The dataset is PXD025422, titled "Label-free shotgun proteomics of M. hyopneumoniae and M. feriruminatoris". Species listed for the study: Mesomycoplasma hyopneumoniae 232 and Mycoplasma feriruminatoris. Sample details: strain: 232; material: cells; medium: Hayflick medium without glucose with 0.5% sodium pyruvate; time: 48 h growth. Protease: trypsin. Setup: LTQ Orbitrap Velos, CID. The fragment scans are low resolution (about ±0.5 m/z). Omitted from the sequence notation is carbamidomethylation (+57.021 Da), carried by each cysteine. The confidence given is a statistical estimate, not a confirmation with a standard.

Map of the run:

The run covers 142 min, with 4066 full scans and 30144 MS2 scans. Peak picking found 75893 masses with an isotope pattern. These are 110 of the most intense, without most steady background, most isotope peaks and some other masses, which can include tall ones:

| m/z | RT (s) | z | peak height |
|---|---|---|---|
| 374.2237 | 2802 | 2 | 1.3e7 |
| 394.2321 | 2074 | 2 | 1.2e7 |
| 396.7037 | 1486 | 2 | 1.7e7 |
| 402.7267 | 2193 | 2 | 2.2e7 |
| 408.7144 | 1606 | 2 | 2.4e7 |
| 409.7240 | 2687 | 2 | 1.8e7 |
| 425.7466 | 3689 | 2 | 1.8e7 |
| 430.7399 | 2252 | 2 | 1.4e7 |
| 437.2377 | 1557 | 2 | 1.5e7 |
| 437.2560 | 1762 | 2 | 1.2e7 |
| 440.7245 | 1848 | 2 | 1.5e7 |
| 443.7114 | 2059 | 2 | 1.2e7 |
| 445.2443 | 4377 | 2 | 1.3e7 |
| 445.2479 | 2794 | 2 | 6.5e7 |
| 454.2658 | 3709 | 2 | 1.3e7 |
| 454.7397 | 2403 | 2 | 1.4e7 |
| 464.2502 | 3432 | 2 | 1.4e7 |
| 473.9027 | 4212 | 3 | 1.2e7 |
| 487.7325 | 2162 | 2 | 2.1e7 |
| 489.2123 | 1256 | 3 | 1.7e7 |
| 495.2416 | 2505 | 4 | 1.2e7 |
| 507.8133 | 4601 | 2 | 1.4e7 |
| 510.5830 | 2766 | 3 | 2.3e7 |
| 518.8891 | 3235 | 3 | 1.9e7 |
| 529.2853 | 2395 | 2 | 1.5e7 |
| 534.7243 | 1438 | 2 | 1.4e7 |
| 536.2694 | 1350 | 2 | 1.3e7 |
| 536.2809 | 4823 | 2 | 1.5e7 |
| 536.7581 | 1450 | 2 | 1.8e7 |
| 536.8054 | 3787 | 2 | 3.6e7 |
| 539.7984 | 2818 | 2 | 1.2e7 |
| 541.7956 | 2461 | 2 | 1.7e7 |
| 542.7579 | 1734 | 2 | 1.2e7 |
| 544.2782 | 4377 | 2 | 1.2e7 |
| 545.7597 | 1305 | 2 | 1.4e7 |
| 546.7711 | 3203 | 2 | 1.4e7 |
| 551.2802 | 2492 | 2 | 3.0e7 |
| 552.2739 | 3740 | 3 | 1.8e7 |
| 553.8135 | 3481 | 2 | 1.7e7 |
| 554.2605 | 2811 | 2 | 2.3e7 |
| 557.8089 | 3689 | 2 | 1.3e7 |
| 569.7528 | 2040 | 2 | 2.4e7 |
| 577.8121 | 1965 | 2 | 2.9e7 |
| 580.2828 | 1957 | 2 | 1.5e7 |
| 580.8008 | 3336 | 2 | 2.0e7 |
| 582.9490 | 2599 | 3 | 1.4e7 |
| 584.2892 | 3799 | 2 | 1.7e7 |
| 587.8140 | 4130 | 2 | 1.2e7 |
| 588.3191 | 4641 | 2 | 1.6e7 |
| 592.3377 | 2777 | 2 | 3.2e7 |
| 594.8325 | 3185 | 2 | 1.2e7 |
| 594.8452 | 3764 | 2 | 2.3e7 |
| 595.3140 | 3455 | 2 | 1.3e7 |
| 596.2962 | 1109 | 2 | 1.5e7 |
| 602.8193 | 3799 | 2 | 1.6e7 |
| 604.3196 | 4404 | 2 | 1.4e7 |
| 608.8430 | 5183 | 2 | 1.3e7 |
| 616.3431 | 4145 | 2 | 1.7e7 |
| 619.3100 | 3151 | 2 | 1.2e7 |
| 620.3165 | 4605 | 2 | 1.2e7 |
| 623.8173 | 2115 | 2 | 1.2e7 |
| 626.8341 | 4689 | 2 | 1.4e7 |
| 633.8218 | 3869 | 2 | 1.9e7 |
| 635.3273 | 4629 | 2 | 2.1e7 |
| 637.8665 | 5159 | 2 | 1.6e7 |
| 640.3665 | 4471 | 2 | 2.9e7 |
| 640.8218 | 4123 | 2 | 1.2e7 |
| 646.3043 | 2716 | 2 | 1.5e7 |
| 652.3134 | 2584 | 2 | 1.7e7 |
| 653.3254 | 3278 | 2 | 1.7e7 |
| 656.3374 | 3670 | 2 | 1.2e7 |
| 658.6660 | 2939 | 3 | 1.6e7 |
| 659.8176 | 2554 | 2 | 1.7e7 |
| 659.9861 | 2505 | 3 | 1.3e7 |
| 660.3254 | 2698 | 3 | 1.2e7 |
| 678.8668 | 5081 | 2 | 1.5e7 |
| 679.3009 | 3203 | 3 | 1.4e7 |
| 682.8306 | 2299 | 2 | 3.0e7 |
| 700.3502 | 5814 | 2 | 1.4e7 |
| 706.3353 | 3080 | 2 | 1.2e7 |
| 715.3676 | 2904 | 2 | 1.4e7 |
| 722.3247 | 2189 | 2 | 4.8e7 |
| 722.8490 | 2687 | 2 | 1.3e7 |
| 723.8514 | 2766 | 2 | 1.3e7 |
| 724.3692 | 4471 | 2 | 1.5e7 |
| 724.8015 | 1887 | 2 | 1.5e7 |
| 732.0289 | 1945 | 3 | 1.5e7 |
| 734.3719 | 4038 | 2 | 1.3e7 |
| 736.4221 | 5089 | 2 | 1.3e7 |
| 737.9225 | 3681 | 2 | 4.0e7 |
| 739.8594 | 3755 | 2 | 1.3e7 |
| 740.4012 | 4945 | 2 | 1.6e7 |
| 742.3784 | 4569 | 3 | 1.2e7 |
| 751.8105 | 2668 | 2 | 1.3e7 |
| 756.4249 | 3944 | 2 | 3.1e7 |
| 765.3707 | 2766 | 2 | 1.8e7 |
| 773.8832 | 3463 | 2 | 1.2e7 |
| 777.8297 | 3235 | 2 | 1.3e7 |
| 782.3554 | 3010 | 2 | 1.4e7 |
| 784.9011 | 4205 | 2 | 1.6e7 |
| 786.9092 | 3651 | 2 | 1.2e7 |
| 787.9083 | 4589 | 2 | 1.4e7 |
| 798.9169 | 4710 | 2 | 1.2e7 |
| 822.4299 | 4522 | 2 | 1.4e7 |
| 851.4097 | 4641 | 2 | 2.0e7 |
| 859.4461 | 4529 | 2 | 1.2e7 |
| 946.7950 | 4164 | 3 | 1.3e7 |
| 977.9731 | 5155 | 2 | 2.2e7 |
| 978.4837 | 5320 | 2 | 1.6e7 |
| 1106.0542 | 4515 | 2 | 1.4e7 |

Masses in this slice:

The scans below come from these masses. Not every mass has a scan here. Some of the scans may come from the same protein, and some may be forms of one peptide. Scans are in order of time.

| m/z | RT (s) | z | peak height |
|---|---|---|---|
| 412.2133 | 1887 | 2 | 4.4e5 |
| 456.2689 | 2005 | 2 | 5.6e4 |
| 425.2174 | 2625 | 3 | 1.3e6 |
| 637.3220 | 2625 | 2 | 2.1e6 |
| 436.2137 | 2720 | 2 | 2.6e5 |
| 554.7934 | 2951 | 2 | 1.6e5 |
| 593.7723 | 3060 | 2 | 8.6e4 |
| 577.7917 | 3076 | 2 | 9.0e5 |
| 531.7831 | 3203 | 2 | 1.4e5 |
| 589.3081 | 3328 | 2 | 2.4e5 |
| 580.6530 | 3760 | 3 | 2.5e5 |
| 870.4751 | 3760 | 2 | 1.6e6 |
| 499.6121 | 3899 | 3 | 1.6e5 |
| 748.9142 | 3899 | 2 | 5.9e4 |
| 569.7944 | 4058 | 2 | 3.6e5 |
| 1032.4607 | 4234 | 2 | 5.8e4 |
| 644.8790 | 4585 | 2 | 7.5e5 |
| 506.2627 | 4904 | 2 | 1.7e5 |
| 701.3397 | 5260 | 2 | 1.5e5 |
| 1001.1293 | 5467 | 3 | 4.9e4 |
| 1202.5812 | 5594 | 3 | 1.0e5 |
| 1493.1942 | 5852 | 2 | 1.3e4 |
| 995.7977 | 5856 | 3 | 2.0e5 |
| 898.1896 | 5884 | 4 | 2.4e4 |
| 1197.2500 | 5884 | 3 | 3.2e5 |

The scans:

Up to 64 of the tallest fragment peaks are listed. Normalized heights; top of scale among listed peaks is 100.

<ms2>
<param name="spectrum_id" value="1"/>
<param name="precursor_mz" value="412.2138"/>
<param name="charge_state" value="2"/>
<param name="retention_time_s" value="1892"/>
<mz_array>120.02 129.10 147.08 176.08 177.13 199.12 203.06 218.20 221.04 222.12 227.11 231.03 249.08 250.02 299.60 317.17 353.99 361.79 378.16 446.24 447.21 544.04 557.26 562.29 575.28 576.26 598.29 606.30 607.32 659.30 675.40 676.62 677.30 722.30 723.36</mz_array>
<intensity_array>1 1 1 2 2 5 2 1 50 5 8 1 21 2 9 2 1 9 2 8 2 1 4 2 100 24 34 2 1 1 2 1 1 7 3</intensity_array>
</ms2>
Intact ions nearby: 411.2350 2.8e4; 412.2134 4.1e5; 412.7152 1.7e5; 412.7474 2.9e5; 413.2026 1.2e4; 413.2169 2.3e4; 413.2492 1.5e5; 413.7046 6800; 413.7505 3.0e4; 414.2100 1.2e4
Peak labels: 147.08: y1 | 317.17: y3 | 446.24: y4 | 575.28: y5 | 722.30: y6 | 361.79: y6 2+ | 249.08: b2 | 378.16: b3 | 606.30: b5 | 677.30: b6 | 557.26: y5-H2O | 221.04: a2 | 447.21: y4 isotope | 576.26: y5 isotope | 607.32: b5 isotope | 723.36: y6 isotope
Top candidate: TFEEVAK
Assignment confidence: near certain, 99%
Source protein: L-ribulose-5-phosphate 4-epimerase (araD, Q600L6, Mesomycoplasma hyopneumoniae)

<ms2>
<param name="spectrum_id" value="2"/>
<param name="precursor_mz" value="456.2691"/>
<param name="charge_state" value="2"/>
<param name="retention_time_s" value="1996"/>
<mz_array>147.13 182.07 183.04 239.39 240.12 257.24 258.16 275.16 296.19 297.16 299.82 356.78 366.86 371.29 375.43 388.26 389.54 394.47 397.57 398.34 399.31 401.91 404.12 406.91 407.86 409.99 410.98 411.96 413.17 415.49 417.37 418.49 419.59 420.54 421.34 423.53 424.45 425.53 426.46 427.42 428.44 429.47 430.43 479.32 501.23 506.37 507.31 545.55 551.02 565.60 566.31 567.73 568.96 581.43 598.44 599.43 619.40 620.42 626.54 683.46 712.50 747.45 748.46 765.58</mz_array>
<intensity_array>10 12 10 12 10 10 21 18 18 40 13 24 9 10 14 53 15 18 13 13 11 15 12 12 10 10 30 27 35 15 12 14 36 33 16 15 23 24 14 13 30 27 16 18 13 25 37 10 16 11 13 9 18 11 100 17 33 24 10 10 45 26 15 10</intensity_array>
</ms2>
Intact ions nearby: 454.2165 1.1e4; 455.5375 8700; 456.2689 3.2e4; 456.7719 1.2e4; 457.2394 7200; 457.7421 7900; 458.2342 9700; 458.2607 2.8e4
Peak labels: 147.13: y1 | 275.16: y2 | 388.26: y3 | 598.44: y5 | 299.82: y5 2+ | 712.50: y6 | 356.78: y6 2+ | 258.16: y2-NH3 | 182.07: b2-H2O | 296.19: b3-H2O | 297.16: b3-NH3 | 507.31: b5-NH3 | 619.40: b6-H2O | 747.45: b7-H2O | 599.43: y5 isotope | 748.46: b7-H2O isotope
Top candidate: QANPILQK
Assignment confidence: near certain, 99%
Source protein: L-ribulose-5-phosphate 4-epimerase (araD, Q600L6, Mesomycoplasma hyopneumoniae)

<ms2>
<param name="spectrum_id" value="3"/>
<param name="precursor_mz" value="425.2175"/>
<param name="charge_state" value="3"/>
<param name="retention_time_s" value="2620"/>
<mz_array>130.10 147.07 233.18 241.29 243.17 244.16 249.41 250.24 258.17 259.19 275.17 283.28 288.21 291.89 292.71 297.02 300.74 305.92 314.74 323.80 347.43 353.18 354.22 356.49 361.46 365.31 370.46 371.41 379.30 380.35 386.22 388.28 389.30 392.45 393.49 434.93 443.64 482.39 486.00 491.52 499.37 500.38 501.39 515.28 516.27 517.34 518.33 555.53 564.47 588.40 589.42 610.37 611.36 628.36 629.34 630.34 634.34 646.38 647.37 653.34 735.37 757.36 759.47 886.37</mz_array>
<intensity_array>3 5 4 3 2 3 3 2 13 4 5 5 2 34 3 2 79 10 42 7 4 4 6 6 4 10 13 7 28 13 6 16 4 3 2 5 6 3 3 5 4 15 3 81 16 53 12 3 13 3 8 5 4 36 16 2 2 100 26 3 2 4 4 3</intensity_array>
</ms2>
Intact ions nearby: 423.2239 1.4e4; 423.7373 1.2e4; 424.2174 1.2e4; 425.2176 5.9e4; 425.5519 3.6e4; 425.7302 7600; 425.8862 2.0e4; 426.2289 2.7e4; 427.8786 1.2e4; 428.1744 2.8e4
Peak labels: 147.07: y1 | 275.17: y2 | 388.28: y3 | 517.34: y4 | 646.38: y5 | 323.80: y5 2+ | 759.47: y6 | 386.22: b3 | 515.28: b4 | 628.36: b5 | 314.74: b5 2+ | 757.36: b6 | 379.30: b6 2+ | 886.37: b7 | 500.38: b8 2+ | 564.47: b9 2+ | 130.10: y1-NH3 | 499.37: y4-H2O | 610.37: b5-H2O | 305.92: b5-H2O 2+ | 370.46: b6-H2O 2+ | 244.16: a2 | 258.17: y2-NH3 or b4 2+ | 389.30: y3 isotope | 516.27: b4 isotope | 518.33: y4 isotope | 629.34: b5 isotope | 647.37: y5 isotope
Top candidate: DRNELEELQK
Assignment confidence: near certain, 99%
Source protein: L-ribulose-5-phosphate 4-epimerase (araD, Q600L6, Mesomycoplasma hyopneumoniae)

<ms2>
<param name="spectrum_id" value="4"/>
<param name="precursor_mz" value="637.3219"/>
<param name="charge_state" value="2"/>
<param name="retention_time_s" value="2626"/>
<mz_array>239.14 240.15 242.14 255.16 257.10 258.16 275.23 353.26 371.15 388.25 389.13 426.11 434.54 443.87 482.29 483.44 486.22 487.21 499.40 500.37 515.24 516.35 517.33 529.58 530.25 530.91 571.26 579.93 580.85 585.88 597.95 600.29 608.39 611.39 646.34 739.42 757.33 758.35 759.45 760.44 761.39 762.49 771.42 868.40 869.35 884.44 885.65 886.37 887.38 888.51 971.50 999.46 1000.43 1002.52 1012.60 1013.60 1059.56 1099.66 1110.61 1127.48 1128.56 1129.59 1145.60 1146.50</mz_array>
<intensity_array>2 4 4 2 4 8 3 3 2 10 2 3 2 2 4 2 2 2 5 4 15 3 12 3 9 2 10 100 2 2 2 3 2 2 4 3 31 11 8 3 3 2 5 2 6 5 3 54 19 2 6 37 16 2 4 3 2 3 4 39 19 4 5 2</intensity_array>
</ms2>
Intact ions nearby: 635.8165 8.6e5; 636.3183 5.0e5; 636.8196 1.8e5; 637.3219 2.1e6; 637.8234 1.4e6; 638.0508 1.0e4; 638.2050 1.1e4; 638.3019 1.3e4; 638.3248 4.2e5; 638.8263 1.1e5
The same neutral mass as scan 3, in a different charge state and at about the same time. Recurring here: that scan's b4, b6, b7, y2, y3, y4 and y5.
Peak labels: 275.23: y2 | 388.25: y3 | 517.33: y4 | 646.34: y5 | 1002.52: y8 | 579.93: y9 2+ | 515.24: b4 | 757.33: b6 | 886.37: b7 | 999.46: b8 | 1127.48: b9 | 257.10: y2-H2O | 258.16: y2-NH3 | 371.15: y3-NH3 | 255.16: b2-NH3 | 739.42: b6-H2O | 868.40: b7-H2O | 869.35: b7-NH3 | 487.21: a4 | 600.29: a5 | 971.50: a8 | 571.26: y9-H2O 2+ or y9-NH3 2+ | 389.13: y3 isotope | 516.35: b4 isotope | 758.35: b6 isotope | 887.38: b7 isotope | 1000.43: b8 isotope | 1128.56: b9 isotope
Top candidate: DRNELEELQK
Assignment confidence: near certain, 99%
Source protein: L-ribulose-5-phosphate 4-epimerase (araD, Q600L6, Mesomycoplasma hyopneumoniae)

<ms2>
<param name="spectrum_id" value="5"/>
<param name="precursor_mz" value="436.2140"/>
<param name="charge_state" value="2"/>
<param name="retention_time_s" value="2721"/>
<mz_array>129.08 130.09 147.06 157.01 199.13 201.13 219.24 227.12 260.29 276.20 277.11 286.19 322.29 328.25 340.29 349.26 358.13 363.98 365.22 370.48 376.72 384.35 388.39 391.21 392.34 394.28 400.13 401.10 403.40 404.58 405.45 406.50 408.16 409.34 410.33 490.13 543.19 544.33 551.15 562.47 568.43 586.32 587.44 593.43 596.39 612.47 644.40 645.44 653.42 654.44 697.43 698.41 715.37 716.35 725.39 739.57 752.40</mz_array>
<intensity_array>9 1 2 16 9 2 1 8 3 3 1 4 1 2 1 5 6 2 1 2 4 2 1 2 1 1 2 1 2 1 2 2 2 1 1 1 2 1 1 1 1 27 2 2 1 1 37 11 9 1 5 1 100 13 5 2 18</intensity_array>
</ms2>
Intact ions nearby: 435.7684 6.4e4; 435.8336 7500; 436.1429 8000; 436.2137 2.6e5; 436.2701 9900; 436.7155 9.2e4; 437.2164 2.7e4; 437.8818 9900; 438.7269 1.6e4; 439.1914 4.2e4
Peak labels: 147.06: y1 | 276.20: y2 | 586.32: y4 | 715.37: y5 | 358.13: y5 2+ | 157.01: b2 | 286.19: b3 | 725.39: b6 | 349.26: y5-H2O 2+ | 129.08: a2 or y1-H2O | 587.44: y4 isotope | 716.35: y5 isotope
Top candidate: GVEFYEK
Assignment confidence: likely, 75%
Source protein: Thymidylate kinase (tmk, Q601T1, Mesomycoplasma hyopneumoniae), if the peptide is right

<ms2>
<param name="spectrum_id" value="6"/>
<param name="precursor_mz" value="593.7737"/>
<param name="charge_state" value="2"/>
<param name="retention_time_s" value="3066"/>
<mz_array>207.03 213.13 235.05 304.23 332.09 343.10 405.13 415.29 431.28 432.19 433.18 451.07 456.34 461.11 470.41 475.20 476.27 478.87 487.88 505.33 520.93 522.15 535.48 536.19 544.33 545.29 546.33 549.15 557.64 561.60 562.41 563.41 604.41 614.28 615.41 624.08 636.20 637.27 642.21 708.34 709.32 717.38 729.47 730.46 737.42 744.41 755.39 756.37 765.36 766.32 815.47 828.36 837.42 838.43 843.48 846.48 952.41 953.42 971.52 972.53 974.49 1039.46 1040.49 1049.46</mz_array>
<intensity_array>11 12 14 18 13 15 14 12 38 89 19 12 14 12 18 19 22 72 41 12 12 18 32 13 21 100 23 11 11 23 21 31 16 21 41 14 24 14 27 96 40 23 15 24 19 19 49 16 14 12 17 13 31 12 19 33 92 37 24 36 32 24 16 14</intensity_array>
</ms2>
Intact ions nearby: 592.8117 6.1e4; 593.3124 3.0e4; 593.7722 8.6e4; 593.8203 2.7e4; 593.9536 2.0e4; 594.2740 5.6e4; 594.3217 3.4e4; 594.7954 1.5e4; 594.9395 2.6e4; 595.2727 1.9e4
Peak labels: 304.23: y2 | 432.19: y3 | 545.29: y4 | 708.34: y5 | 837.42: y6 | 952.41: y7 | 1039.46: y8 | 235.05: b2 | 642.21: b5 | 755.39: b6 | 332.09: b3-H2O | 461.11: b4-H2O | 207.03: a2 | 433.18: y3 isotope | 546.33: y4 isotope | 709.32: y5 isotope | 756.37: b6 isotope | 838.43: y6 isotope | 953.42: y7 isotope | 1040.49: y8 isotope
Top candidate: FSDEYIQER
Assignment confidence: near certain, 99%
Source protein: DNA methylase N-4/N-6 domain-containing protein (mhp427, Q600M8, Mesomycoplasma hyopneumoniae)

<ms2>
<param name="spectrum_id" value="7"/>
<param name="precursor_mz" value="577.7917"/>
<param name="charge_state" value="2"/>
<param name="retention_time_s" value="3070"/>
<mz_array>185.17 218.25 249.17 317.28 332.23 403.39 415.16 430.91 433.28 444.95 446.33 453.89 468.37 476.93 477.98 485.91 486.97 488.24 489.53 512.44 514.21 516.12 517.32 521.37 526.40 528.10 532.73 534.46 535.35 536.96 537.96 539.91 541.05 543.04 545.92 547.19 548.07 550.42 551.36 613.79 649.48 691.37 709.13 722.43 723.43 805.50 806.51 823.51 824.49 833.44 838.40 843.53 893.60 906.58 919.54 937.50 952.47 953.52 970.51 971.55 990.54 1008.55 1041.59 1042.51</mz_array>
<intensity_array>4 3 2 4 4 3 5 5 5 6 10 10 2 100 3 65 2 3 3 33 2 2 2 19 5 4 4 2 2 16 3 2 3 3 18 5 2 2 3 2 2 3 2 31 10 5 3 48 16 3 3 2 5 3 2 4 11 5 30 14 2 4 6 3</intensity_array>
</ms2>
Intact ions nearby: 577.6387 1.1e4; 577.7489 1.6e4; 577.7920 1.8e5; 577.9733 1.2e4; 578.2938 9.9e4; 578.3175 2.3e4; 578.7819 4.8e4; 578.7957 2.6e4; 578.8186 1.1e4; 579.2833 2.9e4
Compared with scan 1, the neutral mass is about 331.16 Da heavier. Recurring here: scan 1's y3, y4 and y6. Moved by the same mass: scan 1's b5 to 937.50 (b8 here), b6 to 1008.55 (b9 here).
Peak labels: 218.25: y2 | 317.28: y3 | 446.33: y4 | 722.43: y6 | 823.51: y7 | 970.51: y8 | 485.91: y8 2+ | 1041.59: y9 | 521.37: y9 2+ | 185.17: b2 | 332.23: b3 | 433.28: b4 | 838.40: b7 | 937.50: b8 | 1008.55: b9 | 805.50: y7-H2O | 952.47: y8-H2O | 476.93: y8-H2O 2+ | 512.44: y9-H2O 2+ | 691.37: b6-H2O | 919.54: b8-H2O | 990.54: b9-H2O | 723.43: y6 isotope | 824.49: y7 isotope | 971.55: y8 isotope | 1042.51: y9 isotope
Top candidate: LAM(ox)TFEEVAK
Assignment confidence: near certain, 99%
Source protein: L-ribulose-5-phosphate 4-epimerase (araD, Q600L6, Mesomycoplasma hyopneumoniae)

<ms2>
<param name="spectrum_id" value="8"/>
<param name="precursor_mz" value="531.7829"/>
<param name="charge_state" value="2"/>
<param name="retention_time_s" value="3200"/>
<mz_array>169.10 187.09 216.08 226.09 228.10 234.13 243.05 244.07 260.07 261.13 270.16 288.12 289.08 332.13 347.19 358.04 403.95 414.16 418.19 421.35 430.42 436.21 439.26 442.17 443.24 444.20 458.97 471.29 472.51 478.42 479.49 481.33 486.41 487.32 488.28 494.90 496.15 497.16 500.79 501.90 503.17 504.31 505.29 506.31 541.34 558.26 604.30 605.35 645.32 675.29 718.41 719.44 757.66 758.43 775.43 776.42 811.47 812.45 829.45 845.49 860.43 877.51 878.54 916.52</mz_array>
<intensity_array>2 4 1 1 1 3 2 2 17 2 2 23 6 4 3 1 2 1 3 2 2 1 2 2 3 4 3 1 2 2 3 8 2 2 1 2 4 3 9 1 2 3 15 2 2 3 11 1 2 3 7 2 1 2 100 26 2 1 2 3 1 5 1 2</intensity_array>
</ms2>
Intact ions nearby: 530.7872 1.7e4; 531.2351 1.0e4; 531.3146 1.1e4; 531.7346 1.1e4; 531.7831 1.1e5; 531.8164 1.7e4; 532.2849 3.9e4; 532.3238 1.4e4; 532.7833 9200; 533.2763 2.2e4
Peak labels: 234.13: y2 | 347.19: y3 | 418.19: y4 | 505.29: y5 | 604.30: y6 | 718.41: y7 | 775.43: y8 | 481.33: y9 2+ | 288.12: b2 | 558.26: b5 | 829.45: b8 | 487.32: y5-H2O | 758.43: y8-NH3 | 270.16: b2-H2O | 442.17: b4-NH3 | 260.07: a2 | 506.31: y5 isotope | 605.35: y6 isotope | 719.44: y7 isotope | 776.42: y8 isotope
Top candidate: TWGNVSAISK
Assignment confidence: near certain, 99%
Source protein: L-ribulose-5-phosphate 4-epimerase (araD, Q600L6, Mesomycoplasma hyopneumoniae)

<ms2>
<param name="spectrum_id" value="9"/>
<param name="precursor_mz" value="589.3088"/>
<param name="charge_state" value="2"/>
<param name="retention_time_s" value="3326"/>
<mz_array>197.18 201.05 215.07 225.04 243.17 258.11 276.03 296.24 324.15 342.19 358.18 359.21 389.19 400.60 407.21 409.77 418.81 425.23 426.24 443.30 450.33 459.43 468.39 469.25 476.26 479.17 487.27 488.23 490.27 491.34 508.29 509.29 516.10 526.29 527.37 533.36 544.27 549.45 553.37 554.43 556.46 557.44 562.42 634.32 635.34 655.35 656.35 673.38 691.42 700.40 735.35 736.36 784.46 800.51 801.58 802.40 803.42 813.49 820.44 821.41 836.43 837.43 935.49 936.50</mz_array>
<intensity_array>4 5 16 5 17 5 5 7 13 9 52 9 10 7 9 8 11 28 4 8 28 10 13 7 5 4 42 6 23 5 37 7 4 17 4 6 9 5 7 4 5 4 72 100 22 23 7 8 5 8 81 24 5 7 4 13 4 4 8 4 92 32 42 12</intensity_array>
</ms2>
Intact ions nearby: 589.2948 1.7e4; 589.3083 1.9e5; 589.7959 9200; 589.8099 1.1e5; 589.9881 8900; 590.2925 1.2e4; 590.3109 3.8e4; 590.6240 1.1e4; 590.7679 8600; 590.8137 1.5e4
Peak labels: 358.18: y4 | 487.27: y5 | 634.32: y6 | 735.35: y7 | 836.43: y8 | 418.81: y8 2+ | 935.49: y9 | 468.39: y9 2+ | 243.17: b2 | 342.19: b3 | 443.30: b4 | 544.27: b5 | 691.42: b6 | 820.44: b7 | 225.04: b2-H2O | 324.15: b3-H2O | 425.23: b4-H2O | 526.29: b5-H2O | 673.38: b6-H2O | 802.40: b7-H2O | 215.07: a2 | 359.21: y4 isotope | 488.23: y5 isotope | 527.37: b5-H2O isotope | 635.34: y6 isotope | 736.36: y7 isotope | 803.42: b7-H2O isotope | 821.41: b7 isotope | 837.43: y8 isotope | 936.50: y9 isotope
Top candidate: EIVTTFEPGGK
Assignment confidence: near certain, 99%
Source protein: Thymidylate kinase (tmk, Q601T1, Mesomycoplasma hyopneumoniae)

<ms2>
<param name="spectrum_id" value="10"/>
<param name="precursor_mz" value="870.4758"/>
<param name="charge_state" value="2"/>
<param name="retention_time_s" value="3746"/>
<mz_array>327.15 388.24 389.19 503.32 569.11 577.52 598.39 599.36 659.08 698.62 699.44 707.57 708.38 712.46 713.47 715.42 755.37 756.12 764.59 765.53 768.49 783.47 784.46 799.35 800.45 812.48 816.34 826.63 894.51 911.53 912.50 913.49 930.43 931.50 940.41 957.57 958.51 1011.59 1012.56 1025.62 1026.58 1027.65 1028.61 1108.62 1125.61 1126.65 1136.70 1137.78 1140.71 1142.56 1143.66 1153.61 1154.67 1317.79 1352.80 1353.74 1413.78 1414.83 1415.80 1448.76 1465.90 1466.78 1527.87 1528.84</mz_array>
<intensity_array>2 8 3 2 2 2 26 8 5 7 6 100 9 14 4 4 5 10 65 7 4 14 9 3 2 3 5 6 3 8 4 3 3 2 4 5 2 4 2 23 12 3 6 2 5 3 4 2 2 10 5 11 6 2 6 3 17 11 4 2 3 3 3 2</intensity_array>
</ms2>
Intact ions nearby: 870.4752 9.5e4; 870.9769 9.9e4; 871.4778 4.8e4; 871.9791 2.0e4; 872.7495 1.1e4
Relative to scan 2, this peptide measures about 828.41 Da heavier. Recurring here: scan 2's y3, y5 and y6.
Peak labels: 388.24: y3 | 598.39: y5 | 712.46: y6 | 783.47: y7 | 911.53: y8 | 1025.62: y9 | 1153.61: y10 | 1413.78: y12 | 707.57: y12 2+ | 1527.87: y13 | 764.59: y13 2+ | 327.15: b3 | 715.42: b6 | 957.57: b8 | 1028.61: b9 | 1142.56: b10 | 1352.80: b12 | 1465.90: b13 | 894.51: y8-NH3 | 1136.70: y10-NH3 | 812.48: b7-NH3 | 940.41: b8-NH3 | 1011.59: b9-NH3 | 1125.61: b10-NH3 | 1448.76: b13-NH3 | 599.36: y5 isotope | 713.47: y6 isotope | 784.46: y7 isotope | 912.50: y8 isotope | 958.51: b8 isotope | 1012.56: b9-NH3 isotope | 1026.58: y9 isotope | 1126.65: b10-NH3 isotope | 1137.78: y10-NH3 isotope | 1143.66: b10 isotope | 1154.67: y10 isotope | 1353.74: b12 isotope | 1414.83: y12 isotope | 1466.78: b13 isotope | 1528.84: y13 isotope
Top candidate: VINPYQNQANPILQK
Assignment confidence: near certain, 99%
Source protein: L-ribulose-5-phosphate 4-epimerase (araD, Q600L6, Mesomycoplasma hyopneumoniae)

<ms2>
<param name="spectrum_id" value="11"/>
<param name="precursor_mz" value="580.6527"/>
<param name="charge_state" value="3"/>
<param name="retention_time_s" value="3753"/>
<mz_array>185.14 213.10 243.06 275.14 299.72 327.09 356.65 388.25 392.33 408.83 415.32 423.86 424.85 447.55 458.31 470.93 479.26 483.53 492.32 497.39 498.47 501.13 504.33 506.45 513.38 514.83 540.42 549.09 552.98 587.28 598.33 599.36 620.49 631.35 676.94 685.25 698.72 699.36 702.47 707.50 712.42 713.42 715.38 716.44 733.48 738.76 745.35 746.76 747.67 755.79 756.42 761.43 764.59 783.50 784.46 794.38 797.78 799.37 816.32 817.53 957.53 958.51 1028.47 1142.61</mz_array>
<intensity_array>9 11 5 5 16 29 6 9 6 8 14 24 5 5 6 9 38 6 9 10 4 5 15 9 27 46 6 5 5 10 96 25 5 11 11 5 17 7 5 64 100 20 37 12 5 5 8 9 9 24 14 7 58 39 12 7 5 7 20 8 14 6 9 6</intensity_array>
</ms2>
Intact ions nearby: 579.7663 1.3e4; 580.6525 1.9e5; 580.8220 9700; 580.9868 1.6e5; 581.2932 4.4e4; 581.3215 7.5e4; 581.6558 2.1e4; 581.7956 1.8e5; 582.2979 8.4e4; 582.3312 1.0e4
Same neutral mass as scan 10, in a different charge state and at about the same time. Shared peaks include scan 10's b9, b10, y3, y5, y6, y7, y12 2+ and y13 2+.
Peak labels: 275.14: y2 | 388.25: y3 | 598.33: y5 | 299.72: y5 2+ | 712.42: y6 | 356.65: y6 2+ | 783.50: y7 | 392.33: y7 2+ | 513.38: y9 2+ | 707.50: y12 2+ | 764.59: y13 2+ | 213.10: b2 | 327.09: b3 | 587.28: b5 | 715.38: b6 | 415.32: b7 2+ | 957.53: b8 | 479.26: b8 2+ | 1028.47: b9 | 514.83: b9 2+ | 1142.61: b10 | 620.49: b11 2+ | 676.94: b12 2+ | 733.48: b13 2+ | 185.14: a2 | 599.36: y5 isotope | 713.42: y6 isotope | 716.44: b6 isotope | 784.46: y7 isotope | 958.51: b8 isotope
Top candidate: VINPYQNQANPILQK
Assignment confidence: near certain, 99%
Source protein: L-ribulose-5-phosphate 4-epimerase (araD, Q600L6, Mesomycoplasma hyopneumoniae)

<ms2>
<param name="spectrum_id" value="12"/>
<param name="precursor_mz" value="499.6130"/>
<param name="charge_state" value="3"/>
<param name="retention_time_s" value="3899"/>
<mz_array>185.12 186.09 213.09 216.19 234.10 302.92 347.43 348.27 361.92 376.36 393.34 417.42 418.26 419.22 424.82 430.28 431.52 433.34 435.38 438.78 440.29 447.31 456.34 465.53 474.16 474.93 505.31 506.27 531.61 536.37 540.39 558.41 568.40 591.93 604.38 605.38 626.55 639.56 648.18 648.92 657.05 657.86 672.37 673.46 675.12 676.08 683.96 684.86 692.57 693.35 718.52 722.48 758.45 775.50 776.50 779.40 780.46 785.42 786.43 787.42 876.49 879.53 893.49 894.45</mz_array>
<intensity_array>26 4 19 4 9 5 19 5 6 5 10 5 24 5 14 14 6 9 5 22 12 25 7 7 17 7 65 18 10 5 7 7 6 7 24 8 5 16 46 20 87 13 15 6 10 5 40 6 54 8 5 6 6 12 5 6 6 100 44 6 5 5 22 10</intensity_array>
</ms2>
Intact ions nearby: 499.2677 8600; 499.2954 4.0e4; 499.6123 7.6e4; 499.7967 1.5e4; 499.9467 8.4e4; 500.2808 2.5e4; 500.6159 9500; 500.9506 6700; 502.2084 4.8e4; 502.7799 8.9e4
Relative to scan 8, the neutral mass is about 434.27 Da heavier. Recurring here: scan 8's y2, y4, y5, y6, y7 and y8. Shifted by that mass: scan 8's b2 to 722.48 (b6 here).
Peak labels: 234.10: y2 | 418.26: y4 | 505.31: y5 | 604.38: y6 | 718.52: y7 | 775.50: y8 | 657.05: y12 2+ | 692.57: y13 2+ | 185.12: b2 | 435.38: b4 | 536.37: b5 | 722.48: b6 | 779.40: b7 | 893.49: b8 | 447.31: b8 2+ | 540.39: b10 2+ | 216.19: y2-H2O | 758.45: y8-NH3 | 876.49: b8-NH3 | 419.22: y4 isotope | 506.27: y5 isotope | 605.38: y6 isotope | 776.50: y8 isotope | 894.45: b8 isotope
Top candidate: LALHTWGNVSAISK
Assignment confidence: near certain, 99%
Source protein: L-ribulose-5-phosphate 4-epimerase (araD, Q600L6, Mesomycoplasma hyopneumoniae)

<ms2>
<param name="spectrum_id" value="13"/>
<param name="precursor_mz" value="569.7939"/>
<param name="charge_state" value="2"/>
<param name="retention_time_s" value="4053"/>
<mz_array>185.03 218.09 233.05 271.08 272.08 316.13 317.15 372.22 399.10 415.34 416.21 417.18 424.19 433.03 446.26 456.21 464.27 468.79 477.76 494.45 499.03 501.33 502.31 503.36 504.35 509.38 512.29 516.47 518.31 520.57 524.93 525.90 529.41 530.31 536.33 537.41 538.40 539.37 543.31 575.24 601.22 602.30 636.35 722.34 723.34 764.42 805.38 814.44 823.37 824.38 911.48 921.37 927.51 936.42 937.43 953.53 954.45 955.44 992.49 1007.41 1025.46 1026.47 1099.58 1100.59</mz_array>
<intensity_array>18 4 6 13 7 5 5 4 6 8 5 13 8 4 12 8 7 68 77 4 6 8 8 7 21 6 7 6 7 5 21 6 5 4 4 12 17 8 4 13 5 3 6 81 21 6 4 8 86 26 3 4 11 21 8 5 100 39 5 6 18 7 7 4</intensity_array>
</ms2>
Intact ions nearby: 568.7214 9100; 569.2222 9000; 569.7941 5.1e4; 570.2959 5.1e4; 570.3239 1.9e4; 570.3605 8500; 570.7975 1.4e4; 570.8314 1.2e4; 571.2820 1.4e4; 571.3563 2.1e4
Compared with scan 7, this peptide measures about 16.00 Da lighter. The peaks in common include that scan's b2, y2, y3, y4, y6 and y7. Moved by the same mass: scan 7's b3 to 316.13, b4 to 417.18, b8 to 921.37, b9 to 992.49, y8 to 954.45.
Peak labels: 218.09: y2 | 317.15: y3 | 446.26: y4 | 575.24: y5 | 722.34: y6 | 823.37: y7 | 954.45: y8 | 477.76: y8 2+ | 1025.46: y9 | 185.03: b2 | 316.13: b3 | 417.18: b4 | 921.37: b8 | 992.49: b9 | 805.38: y7-H2O | 936.42: y8-H2O | 468.79: y8-H2O 2+ | 1007.41: y9-H2O | 504.35: y9-H2O 2+ | 399.10: b4-H2O | 723.34: y6 isotope | 824.38: y7 isotope | 955.44: y8 isotope | 1026.47: y9 isotope
Top candidate: LAMTFEEVAK
Assignment confidence: near certain, 99%
Source protein: L-ribulose-5-phosphate 4-epimerase (araD, Q600L6, Mesomycoplasma hyopneumoniae)

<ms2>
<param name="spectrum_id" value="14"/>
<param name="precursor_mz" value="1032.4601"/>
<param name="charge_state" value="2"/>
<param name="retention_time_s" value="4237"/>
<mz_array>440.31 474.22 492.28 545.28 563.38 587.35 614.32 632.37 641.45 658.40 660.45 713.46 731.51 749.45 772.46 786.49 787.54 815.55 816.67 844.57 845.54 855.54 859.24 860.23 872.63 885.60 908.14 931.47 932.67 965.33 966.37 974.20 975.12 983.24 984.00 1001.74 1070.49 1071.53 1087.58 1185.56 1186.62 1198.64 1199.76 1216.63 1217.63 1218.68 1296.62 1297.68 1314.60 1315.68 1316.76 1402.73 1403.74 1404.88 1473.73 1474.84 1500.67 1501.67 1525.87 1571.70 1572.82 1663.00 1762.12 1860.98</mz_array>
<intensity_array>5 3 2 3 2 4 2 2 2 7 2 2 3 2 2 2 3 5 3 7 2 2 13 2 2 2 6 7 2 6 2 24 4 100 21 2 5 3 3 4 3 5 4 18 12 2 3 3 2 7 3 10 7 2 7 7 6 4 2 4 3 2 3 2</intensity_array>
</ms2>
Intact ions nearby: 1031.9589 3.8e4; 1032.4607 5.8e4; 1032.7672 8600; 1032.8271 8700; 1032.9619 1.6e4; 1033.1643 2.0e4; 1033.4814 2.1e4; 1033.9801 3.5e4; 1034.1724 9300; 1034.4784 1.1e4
Peak labels: no ion series assigned
Top candidate: unidentified

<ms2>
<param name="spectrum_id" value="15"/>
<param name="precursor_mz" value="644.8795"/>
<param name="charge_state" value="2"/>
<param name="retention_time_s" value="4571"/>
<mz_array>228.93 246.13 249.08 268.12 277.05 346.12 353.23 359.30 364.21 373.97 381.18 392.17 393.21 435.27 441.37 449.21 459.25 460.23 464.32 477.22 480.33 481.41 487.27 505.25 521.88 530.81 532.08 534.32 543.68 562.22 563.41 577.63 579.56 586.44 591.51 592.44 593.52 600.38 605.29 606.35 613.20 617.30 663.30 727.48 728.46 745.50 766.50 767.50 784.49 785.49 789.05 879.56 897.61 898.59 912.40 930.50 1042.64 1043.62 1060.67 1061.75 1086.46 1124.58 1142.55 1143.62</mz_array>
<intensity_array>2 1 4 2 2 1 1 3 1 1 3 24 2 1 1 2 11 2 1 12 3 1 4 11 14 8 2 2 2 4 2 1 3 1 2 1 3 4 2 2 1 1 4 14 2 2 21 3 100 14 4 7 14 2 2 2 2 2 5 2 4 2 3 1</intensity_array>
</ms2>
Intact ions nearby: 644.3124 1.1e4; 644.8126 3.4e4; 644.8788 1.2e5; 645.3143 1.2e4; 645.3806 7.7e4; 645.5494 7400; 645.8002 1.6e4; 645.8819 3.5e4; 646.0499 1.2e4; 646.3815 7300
Peak labels: 359.30: y3 | 727.48: y7 | 784.49: y8 | 897.61: y9 | 449.21: y9 2+ | 1060.67: y10 | 530.81: y10 2+ | 392.17: b3 | 505.25: b4 | 562.22: b5 | 663.30: b6 | 930.50: b9 | 1142.55: b11 | 766.50: y8-H2O | 879.56: y9-H2O | 1042.64: y10-H2O | 521.88: y10-H2O 2+ | 487.27: b4-H2O | 912.40: b9-H2O | 477.22: a4 | 393.21: b3 isotope | 563.41: b5 isotope | 728.46: y7 isotope | 785.49: y8 isotope | 898.59: y9 isotope | 1061.75: y10 isotope | 1143.62: b11 isotope
Top candidate: LDYIGTPAVLVK
Assignment confidence: near certain, 99%
Source protein: L-ribulose-5-phosphate 4-epimerase (araD, Q600L6, Mesomycoplasma hyopneumoniae)

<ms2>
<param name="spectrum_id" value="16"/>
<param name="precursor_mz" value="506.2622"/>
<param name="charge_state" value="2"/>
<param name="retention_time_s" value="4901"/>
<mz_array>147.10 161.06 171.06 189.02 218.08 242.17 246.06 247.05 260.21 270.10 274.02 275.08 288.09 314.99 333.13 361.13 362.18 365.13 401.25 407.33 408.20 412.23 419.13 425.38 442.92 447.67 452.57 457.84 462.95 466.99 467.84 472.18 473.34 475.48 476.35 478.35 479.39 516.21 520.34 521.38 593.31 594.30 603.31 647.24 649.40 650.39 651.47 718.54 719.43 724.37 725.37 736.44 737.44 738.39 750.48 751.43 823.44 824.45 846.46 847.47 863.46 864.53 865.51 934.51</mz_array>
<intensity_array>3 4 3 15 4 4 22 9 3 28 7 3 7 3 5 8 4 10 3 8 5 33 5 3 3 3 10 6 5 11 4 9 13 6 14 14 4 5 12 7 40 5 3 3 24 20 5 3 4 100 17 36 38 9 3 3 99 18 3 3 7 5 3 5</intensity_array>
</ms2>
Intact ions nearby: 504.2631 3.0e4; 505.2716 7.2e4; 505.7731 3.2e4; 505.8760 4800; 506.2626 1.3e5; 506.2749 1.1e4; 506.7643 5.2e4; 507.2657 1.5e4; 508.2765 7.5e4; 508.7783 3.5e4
Peak labels: 147.10: y1 | 218.08: y2 | 365.13: y3 | 478.35: y4 | 593.31: y5 | 724.37: y6 | 823.44: y7 | 412.23: y7 2+ | 189.02: b2 | 288.09: b3 | 419.13: b4 | 647.24: b6 | 171.06: b2-H2O | 270.10: b3-H2O | 401.25: b4-H2O | 516.21: b5-H2O | 161.06: a2 | 260.21: a3 | 479.39: y4 isotope | 594.30: y5 isotope | 725.37: y6 isotope | 824.45: y7 isotope
Top candidate: STVMDLFAK
Assignment confidence: near certain, 99%
Source protein: Thymidylate kinase (tmk, Q601T1, Mesomycoplasma hyopneumoniae)

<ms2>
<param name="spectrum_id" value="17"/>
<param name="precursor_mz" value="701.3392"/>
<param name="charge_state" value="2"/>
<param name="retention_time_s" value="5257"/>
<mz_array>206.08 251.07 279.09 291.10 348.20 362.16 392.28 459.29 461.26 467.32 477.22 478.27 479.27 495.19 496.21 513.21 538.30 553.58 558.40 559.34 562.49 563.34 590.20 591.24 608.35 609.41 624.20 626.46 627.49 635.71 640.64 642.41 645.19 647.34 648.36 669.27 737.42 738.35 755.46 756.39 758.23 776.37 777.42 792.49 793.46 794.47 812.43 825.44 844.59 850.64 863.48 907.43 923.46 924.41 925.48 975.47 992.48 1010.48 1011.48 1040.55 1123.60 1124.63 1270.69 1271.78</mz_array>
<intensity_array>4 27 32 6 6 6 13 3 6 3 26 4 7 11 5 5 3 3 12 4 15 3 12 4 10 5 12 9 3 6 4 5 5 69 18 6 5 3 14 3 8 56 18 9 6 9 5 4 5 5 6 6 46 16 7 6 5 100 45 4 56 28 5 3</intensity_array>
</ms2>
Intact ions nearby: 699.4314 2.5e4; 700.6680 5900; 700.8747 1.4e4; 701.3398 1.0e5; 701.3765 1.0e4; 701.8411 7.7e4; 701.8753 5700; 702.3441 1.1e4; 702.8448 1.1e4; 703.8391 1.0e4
Peak labels: 291.10: y3 | 362.16: y4 | 477.22: y5 | 590.20: y6 | 647.34: y7 | 776.37: y8 | 923.46: y9 | 1010.48: y10 | 1123.60: y11 | 562.49: y11 2+ | 1270.69: y12 | 279.09: b2 | 392.28: b3 | 479.27: b4 | 626.46: b5 | 755.46: b6 | 812.43: b7 | 925.48: b8 | 1040.55: b9 | 459.29: y5-H2O | 992.48: y10-H2O | 461.26: b4-H2O | 608.35: b5-H2O | 737.42: b6-H2O | 794.47: b7-H2O | 907.43: b8-H2O | 251.07: a2 | 478.27: y5 isotope | 591.24: y6 isotope | 609.41: b5-H2O isotope | 627.49: b5 isotope | 648.36: y7 isotope | 756.39: b6 isotope | 777.42: y8 isotope | 924.41: y9 isotope | 1011.48: y10 isotope | 1124.63: y11 isotope | 1271.78: y12 isotope
Top candidate: MFISFEGIDASGK
Assignment confidence: near certain, 99%
Source protein: Thymidylate kinase (tmk, Q601T1, Mesomycoplasma hyopneumoniae)

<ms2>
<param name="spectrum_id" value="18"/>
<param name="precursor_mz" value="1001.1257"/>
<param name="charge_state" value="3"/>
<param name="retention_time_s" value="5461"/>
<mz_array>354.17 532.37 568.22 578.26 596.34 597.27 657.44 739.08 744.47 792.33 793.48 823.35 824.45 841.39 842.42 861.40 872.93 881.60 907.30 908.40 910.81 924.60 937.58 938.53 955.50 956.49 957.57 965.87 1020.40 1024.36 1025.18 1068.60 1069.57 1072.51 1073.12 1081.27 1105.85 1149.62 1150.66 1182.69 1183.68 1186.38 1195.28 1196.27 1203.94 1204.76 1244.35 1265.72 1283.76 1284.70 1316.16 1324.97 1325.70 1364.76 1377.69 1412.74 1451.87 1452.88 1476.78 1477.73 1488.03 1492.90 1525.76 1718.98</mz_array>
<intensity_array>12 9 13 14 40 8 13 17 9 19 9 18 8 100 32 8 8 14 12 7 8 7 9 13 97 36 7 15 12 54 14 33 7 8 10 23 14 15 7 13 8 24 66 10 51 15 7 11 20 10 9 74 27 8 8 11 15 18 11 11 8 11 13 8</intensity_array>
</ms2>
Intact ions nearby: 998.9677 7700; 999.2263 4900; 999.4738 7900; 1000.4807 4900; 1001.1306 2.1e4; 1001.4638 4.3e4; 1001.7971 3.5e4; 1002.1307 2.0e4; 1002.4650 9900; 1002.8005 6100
Peak labels: 354.17: y3 | 657.44: y6 | 744.47: y7 | 841.39: y8 | 955.50: y9 | 1068.60: y10 | 1182.69: y11 | 1283.76: y12 | 1412.74: y13 | 1525.76: y14 | 1105.85: y20 2+ | 1203.94: y22 2+ | 596.34: b5 | 792.33: b7 | 1149.62: b10 | 1377.69: b12 | 1476.78: b13 | 739.08: b13 2+ | 1718.98: b15 | 910.81: b16 2+ | 1024.36: b18 2+ | 1081.27: b19 2+ | 1324.97: b24 2+ | 823.35: y8-H2O | 937.58: y9-H2O | 938.53: y9-NH3 | 1244.35: y23-H2O 2+ | 578.26: b5-H2O | 597.27: b5 isotope | 793.48: b7 isotope | 824.45: y8-H2O isotope | 842.42: y8 isotope | 956.49: y9 isotope | 1069.57: y10 isotope | 1150.66: b10 isotope | 1183.68: y11 isotope | 1284.70: y12 isotope | 1477.73: b13 isotope
Top candidate: FSDM(ox)VPVDLENNVLETNLNPSSDTPTH
Assignment confidence: near certain, 98%
Source protein: L-ribulose-5-phosphate 4-epimerase (araD, Q600L6, Mesomycoplasma hyopneumoniae)

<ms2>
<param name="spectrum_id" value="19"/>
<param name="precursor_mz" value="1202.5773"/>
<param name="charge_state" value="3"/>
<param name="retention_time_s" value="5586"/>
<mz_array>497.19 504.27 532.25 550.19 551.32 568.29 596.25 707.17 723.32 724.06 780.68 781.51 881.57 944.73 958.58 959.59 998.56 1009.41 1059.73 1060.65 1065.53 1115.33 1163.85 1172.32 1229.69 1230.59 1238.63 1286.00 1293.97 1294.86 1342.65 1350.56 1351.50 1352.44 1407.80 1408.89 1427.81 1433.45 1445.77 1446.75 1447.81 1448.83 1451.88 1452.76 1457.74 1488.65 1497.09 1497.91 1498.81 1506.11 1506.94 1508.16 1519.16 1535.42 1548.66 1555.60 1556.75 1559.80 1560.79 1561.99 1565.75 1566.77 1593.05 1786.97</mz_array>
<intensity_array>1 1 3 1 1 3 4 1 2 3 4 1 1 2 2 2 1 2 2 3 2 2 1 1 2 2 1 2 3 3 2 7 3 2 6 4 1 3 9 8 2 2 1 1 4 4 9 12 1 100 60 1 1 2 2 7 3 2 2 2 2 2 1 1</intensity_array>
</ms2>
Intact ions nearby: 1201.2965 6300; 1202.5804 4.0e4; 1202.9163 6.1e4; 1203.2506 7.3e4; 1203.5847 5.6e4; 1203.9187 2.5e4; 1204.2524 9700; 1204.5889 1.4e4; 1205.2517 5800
Against scan 18, this peptide measures about 604.35 Da heavier. Shared peaks include that scan's b5. Moved by the same mass, divided by the ion's charge: that scan's y3 to 958.58 (y8 here), y8 to 1445.77 (y13 here), y20 2+ to 1407.80 (y25 2+ here), y22 2+ to 1506.11 (y27 2+ here).
Peak labels: 958.58: y8 | 1445.77: y13 | 780.68: y14 2+ | 1009.41: y18 2+ | 1293.97: y23 2+ | 1350.56: y24 2+ | 1407.80: y25 2+ | 1506.11: y27 2+ | 1555.60: y28 2+ | 596.25: b5 | 1497.09: y27-H2O 2+ | 568.29: a5 | 1446.75: y13 isotope
Top candidate: FSDM(ox)VPVDLENNVLETNLNPSSDTPTHSLIYK
Assignment confidence: near certain, 99%
Source protein: L-ribulose-5-phosphate 4-epimerase (araD, Q600L6, Mesomycoplasma hyopneumoniae)

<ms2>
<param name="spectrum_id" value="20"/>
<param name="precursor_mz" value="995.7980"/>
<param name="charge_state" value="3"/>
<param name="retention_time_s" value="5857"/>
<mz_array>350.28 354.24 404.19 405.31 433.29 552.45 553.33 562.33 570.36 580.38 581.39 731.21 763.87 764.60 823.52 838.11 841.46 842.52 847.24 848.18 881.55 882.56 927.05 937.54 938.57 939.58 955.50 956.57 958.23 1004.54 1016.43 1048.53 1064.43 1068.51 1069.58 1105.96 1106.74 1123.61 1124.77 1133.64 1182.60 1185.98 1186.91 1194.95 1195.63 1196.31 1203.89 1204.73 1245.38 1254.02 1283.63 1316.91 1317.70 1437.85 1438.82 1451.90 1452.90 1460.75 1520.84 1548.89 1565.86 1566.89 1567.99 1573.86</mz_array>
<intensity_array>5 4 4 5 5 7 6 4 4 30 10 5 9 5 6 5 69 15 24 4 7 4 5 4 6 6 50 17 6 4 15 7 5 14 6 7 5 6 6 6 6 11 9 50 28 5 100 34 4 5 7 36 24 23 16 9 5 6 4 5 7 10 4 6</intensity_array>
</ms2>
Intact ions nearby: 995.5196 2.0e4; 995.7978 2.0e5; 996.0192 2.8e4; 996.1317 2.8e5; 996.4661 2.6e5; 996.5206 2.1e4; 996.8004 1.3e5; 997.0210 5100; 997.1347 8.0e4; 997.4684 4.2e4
Compared with scan 18, this peptide measures about 15.98 Da lighter. Recurring here: scan 18's y3, y8, y9, y10, y11, y12 and y22 2+. Shifted by that mass, divided by the ion's charge: scan 18's b5 to 580.38, b10 to 1133.64, b13 to 1460.75, b13 2+ to 731.21, b18 2+ to 1016.43.
Peak labels: 354.24: y3 | 570.36: y5 | 841.46: y8 | 955.50: y9 | 1068.51: y10 | 1182.60: y11 | 1283.63: y12 | 927.05: y17 2+ | 1203.89: y22 2+ | 350.28: b3 | 580.38: b5 | 1004.54: b9 | 1133.64: b10 | 1460.75: b13 | 731.21: b13 2+ | 1573.86: b14 | 1016.43: b18 2+ | 1316.91: b24 2+ | 823.52: y8-H2O | 937.54: y9-H2O | 562.33: b5-H2O | 581.39: b5 isotope | 842.52: y8 isotope | 956.57: y9 isotope | 1069.58: y10 isotope
Top candidate: FSDMVPVDLENNVLETNLNPSSDTPTH
Assignment confidence: near certain, 99%
Source protein: L-ribulose-5-phosphate 4-epimerase (araD, Q600L6, Mesomycoplasma hyopneumoniae)

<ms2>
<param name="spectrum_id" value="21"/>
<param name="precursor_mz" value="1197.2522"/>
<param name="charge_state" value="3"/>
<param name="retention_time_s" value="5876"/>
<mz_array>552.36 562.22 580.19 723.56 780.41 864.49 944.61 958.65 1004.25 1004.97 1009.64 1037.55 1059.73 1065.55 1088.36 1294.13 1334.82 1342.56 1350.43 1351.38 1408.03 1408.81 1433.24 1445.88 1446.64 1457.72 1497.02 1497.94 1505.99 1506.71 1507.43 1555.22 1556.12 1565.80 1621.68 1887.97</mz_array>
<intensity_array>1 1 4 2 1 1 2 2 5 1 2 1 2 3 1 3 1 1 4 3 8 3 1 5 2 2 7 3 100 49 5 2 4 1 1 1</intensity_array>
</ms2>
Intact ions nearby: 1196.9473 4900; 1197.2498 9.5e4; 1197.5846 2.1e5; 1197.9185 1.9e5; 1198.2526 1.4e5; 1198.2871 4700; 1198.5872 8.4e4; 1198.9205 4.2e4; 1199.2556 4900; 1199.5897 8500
Against scan 19, the neutral mass is about 15.98 Da lighter. Shared peaks include that scan's y8, y13, y23 2+, y24 2+, y25 2+, y27 2+ and y28 2+. Moved by the same mass: scan 19's b5 to 580.19.
Peak labels: 958.65: y8 | 1445.88: y13 | 723.56: y13 2+ | 1887.97: y17 | 944.61: y17 2+ | 1065.55: y19 2+ | 1294.13: y23 2+ | 1350.43: y24 2+ | 1408.03: y25 2+ | 1457.72: y26 2+ | 1505.99: y27 2+ | 1555.22: y28 2+ | 580.19: b5 | 1497.02: y27-H2O 2+
Top candidate: FSDMVPVDLENNVLETNLNPSSDTPTHSLIYK
Assignment confidence: very likely, 90%
Source protein: L-ribulose-5-phosphate 4-epimerase (araD, Q600L6, Mesomycoplasma hyopneumoniae)

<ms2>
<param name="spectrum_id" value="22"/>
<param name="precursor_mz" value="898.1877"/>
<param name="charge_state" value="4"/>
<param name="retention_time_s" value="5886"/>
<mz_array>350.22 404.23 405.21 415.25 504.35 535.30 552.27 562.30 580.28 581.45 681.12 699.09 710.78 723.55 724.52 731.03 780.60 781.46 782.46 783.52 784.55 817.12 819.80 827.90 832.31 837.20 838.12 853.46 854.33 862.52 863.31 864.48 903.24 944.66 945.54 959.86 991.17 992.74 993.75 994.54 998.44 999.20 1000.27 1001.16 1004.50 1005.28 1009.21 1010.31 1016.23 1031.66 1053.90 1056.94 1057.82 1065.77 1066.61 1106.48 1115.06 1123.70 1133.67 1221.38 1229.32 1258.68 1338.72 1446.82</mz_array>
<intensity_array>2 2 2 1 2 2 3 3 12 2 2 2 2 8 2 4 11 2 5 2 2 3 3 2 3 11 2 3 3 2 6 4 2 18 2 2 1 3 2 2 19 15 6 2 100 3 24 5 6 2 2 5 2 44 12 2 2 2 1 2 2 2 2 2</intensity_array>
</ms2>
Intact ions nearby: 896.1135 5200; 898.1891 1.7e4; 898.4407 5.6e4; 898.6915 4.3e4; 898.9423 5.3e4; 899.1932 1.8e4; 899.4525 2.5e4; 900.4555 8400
The same neutral mass as scan 21, in a different charge state and at about the same time. The peaks in common include that scan's b5, y13 2+, y17 2+ and y19 2+.
Peak labels: 723.55: y13 2+ | 780.60: y14 2+ | 837.20: y15 2+ | 944.66: y17 2+ | 1009.21: y18 2+ | 1065.77: y19 2+ | 710.78: y19 3+ | 1115.06: y20 2+ | 819.80: y22 3+ | 580.28: b5 | 1004.50: b9 | 1016.23: b18 2+ | 998.44: y27-H2O 3+ | 562.30: b5-H2O | 552.27: a5 | 581.45: b5 isotope
Top candidate: FSDMVPVDLENNVLETNLNPSSDTPTHSLIYK
Assignment confidence: very likely, 90%
Source protein: L-ribulose-5-phosphate 4-epimerase (araD, Q600L6, Mesomycoplasma hyopneumoniae)

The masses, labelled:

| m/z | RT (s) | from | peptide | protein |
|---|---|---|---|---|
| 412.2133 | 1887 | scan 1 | TFEEVAK | araD |
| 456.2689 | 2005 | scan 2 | QANPILQK | araD |
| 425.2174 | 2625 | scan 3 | DRNELEELQK | araD |
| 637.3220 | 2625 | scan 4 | DRNELEELQK | araD |
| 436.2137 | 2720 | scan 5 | GVEFYEK (uncertain) | tmk, if the peptide is right |
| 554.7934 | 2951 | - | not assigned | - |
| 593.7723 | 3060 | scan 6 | FSDEYIQER | mhp427 |
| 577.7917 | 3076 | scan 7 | LAM(ox)TFEEVAK | araD |
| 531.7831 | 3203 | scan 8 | TWGNVSAISK | araD |
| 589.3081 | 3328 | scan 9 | EIVTTFEPGGK | tmk |
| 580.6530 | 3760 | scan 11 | VINPYQNQANPILQK | araD |
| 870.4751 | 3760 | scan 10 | VINPYQNQANPILQK | araD |
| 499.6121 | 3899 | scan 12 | LALHTWGNVSAISK | araD |
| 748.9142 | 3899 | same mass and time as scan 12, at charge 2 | LALHTWGNVSAISK | araD |
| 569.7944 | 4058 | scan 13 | LAMTFEEVAK | araD |
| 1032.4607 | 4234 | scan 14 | not assigned | - |
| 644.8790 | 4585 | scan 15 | LDYIGTPAVLVK | araD |
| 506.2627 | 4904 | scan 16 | STVMDLFAK | tmk |
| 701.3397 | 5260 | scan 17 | MFISFEGIDASGK | tmk |
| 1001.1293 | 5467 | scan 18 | FSDM(ox)VPVDLENNVLETNLNPSSDTPTH | araD |
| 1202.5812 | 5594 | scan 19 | FSDM(ox)VPVDLENNVLETNLNPSSDTPTHSLIYK | araD |
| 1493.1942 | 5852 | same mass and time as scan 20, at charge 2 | FSDMVPVDLENNVLETNLNPSSDTPTH | araD |
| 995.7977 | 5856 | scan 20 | FSDMVPVDLENNVLETNLNPSSDTPTH | araD |
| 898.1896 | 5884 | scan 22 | FSDMVPVDLENNVLETNLNPSSDTPTHSLIYK | araD |
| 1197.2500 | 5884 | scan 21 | FSDMVPVDLENNVLETNLNPSSDTPTHSLIYK | araD |

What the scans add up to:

- Scans 1, 2, 3, 4, 7, 8, 10, 11, 12, 13, 15, 18, 19, 20, 21 and 22: 10 peptides of L-ribulose-5-phosphate 4-epimerase (araD, Q600L6, Mesomycoplasma hyopneumoniae). These scans cover residues 5-14, 28-41, 60-91, 164-175, 193-202 and 209-223 of its 240 residues.
- Scans 9, 16 and 17: 3 peptides of Thymidylate kinase (tmk, Q601T1, Mesomycoplasma hyopneumoniae). These scans cover residues 1-22 and 32-42 of its 211 residues. Scan 5 may belong here too.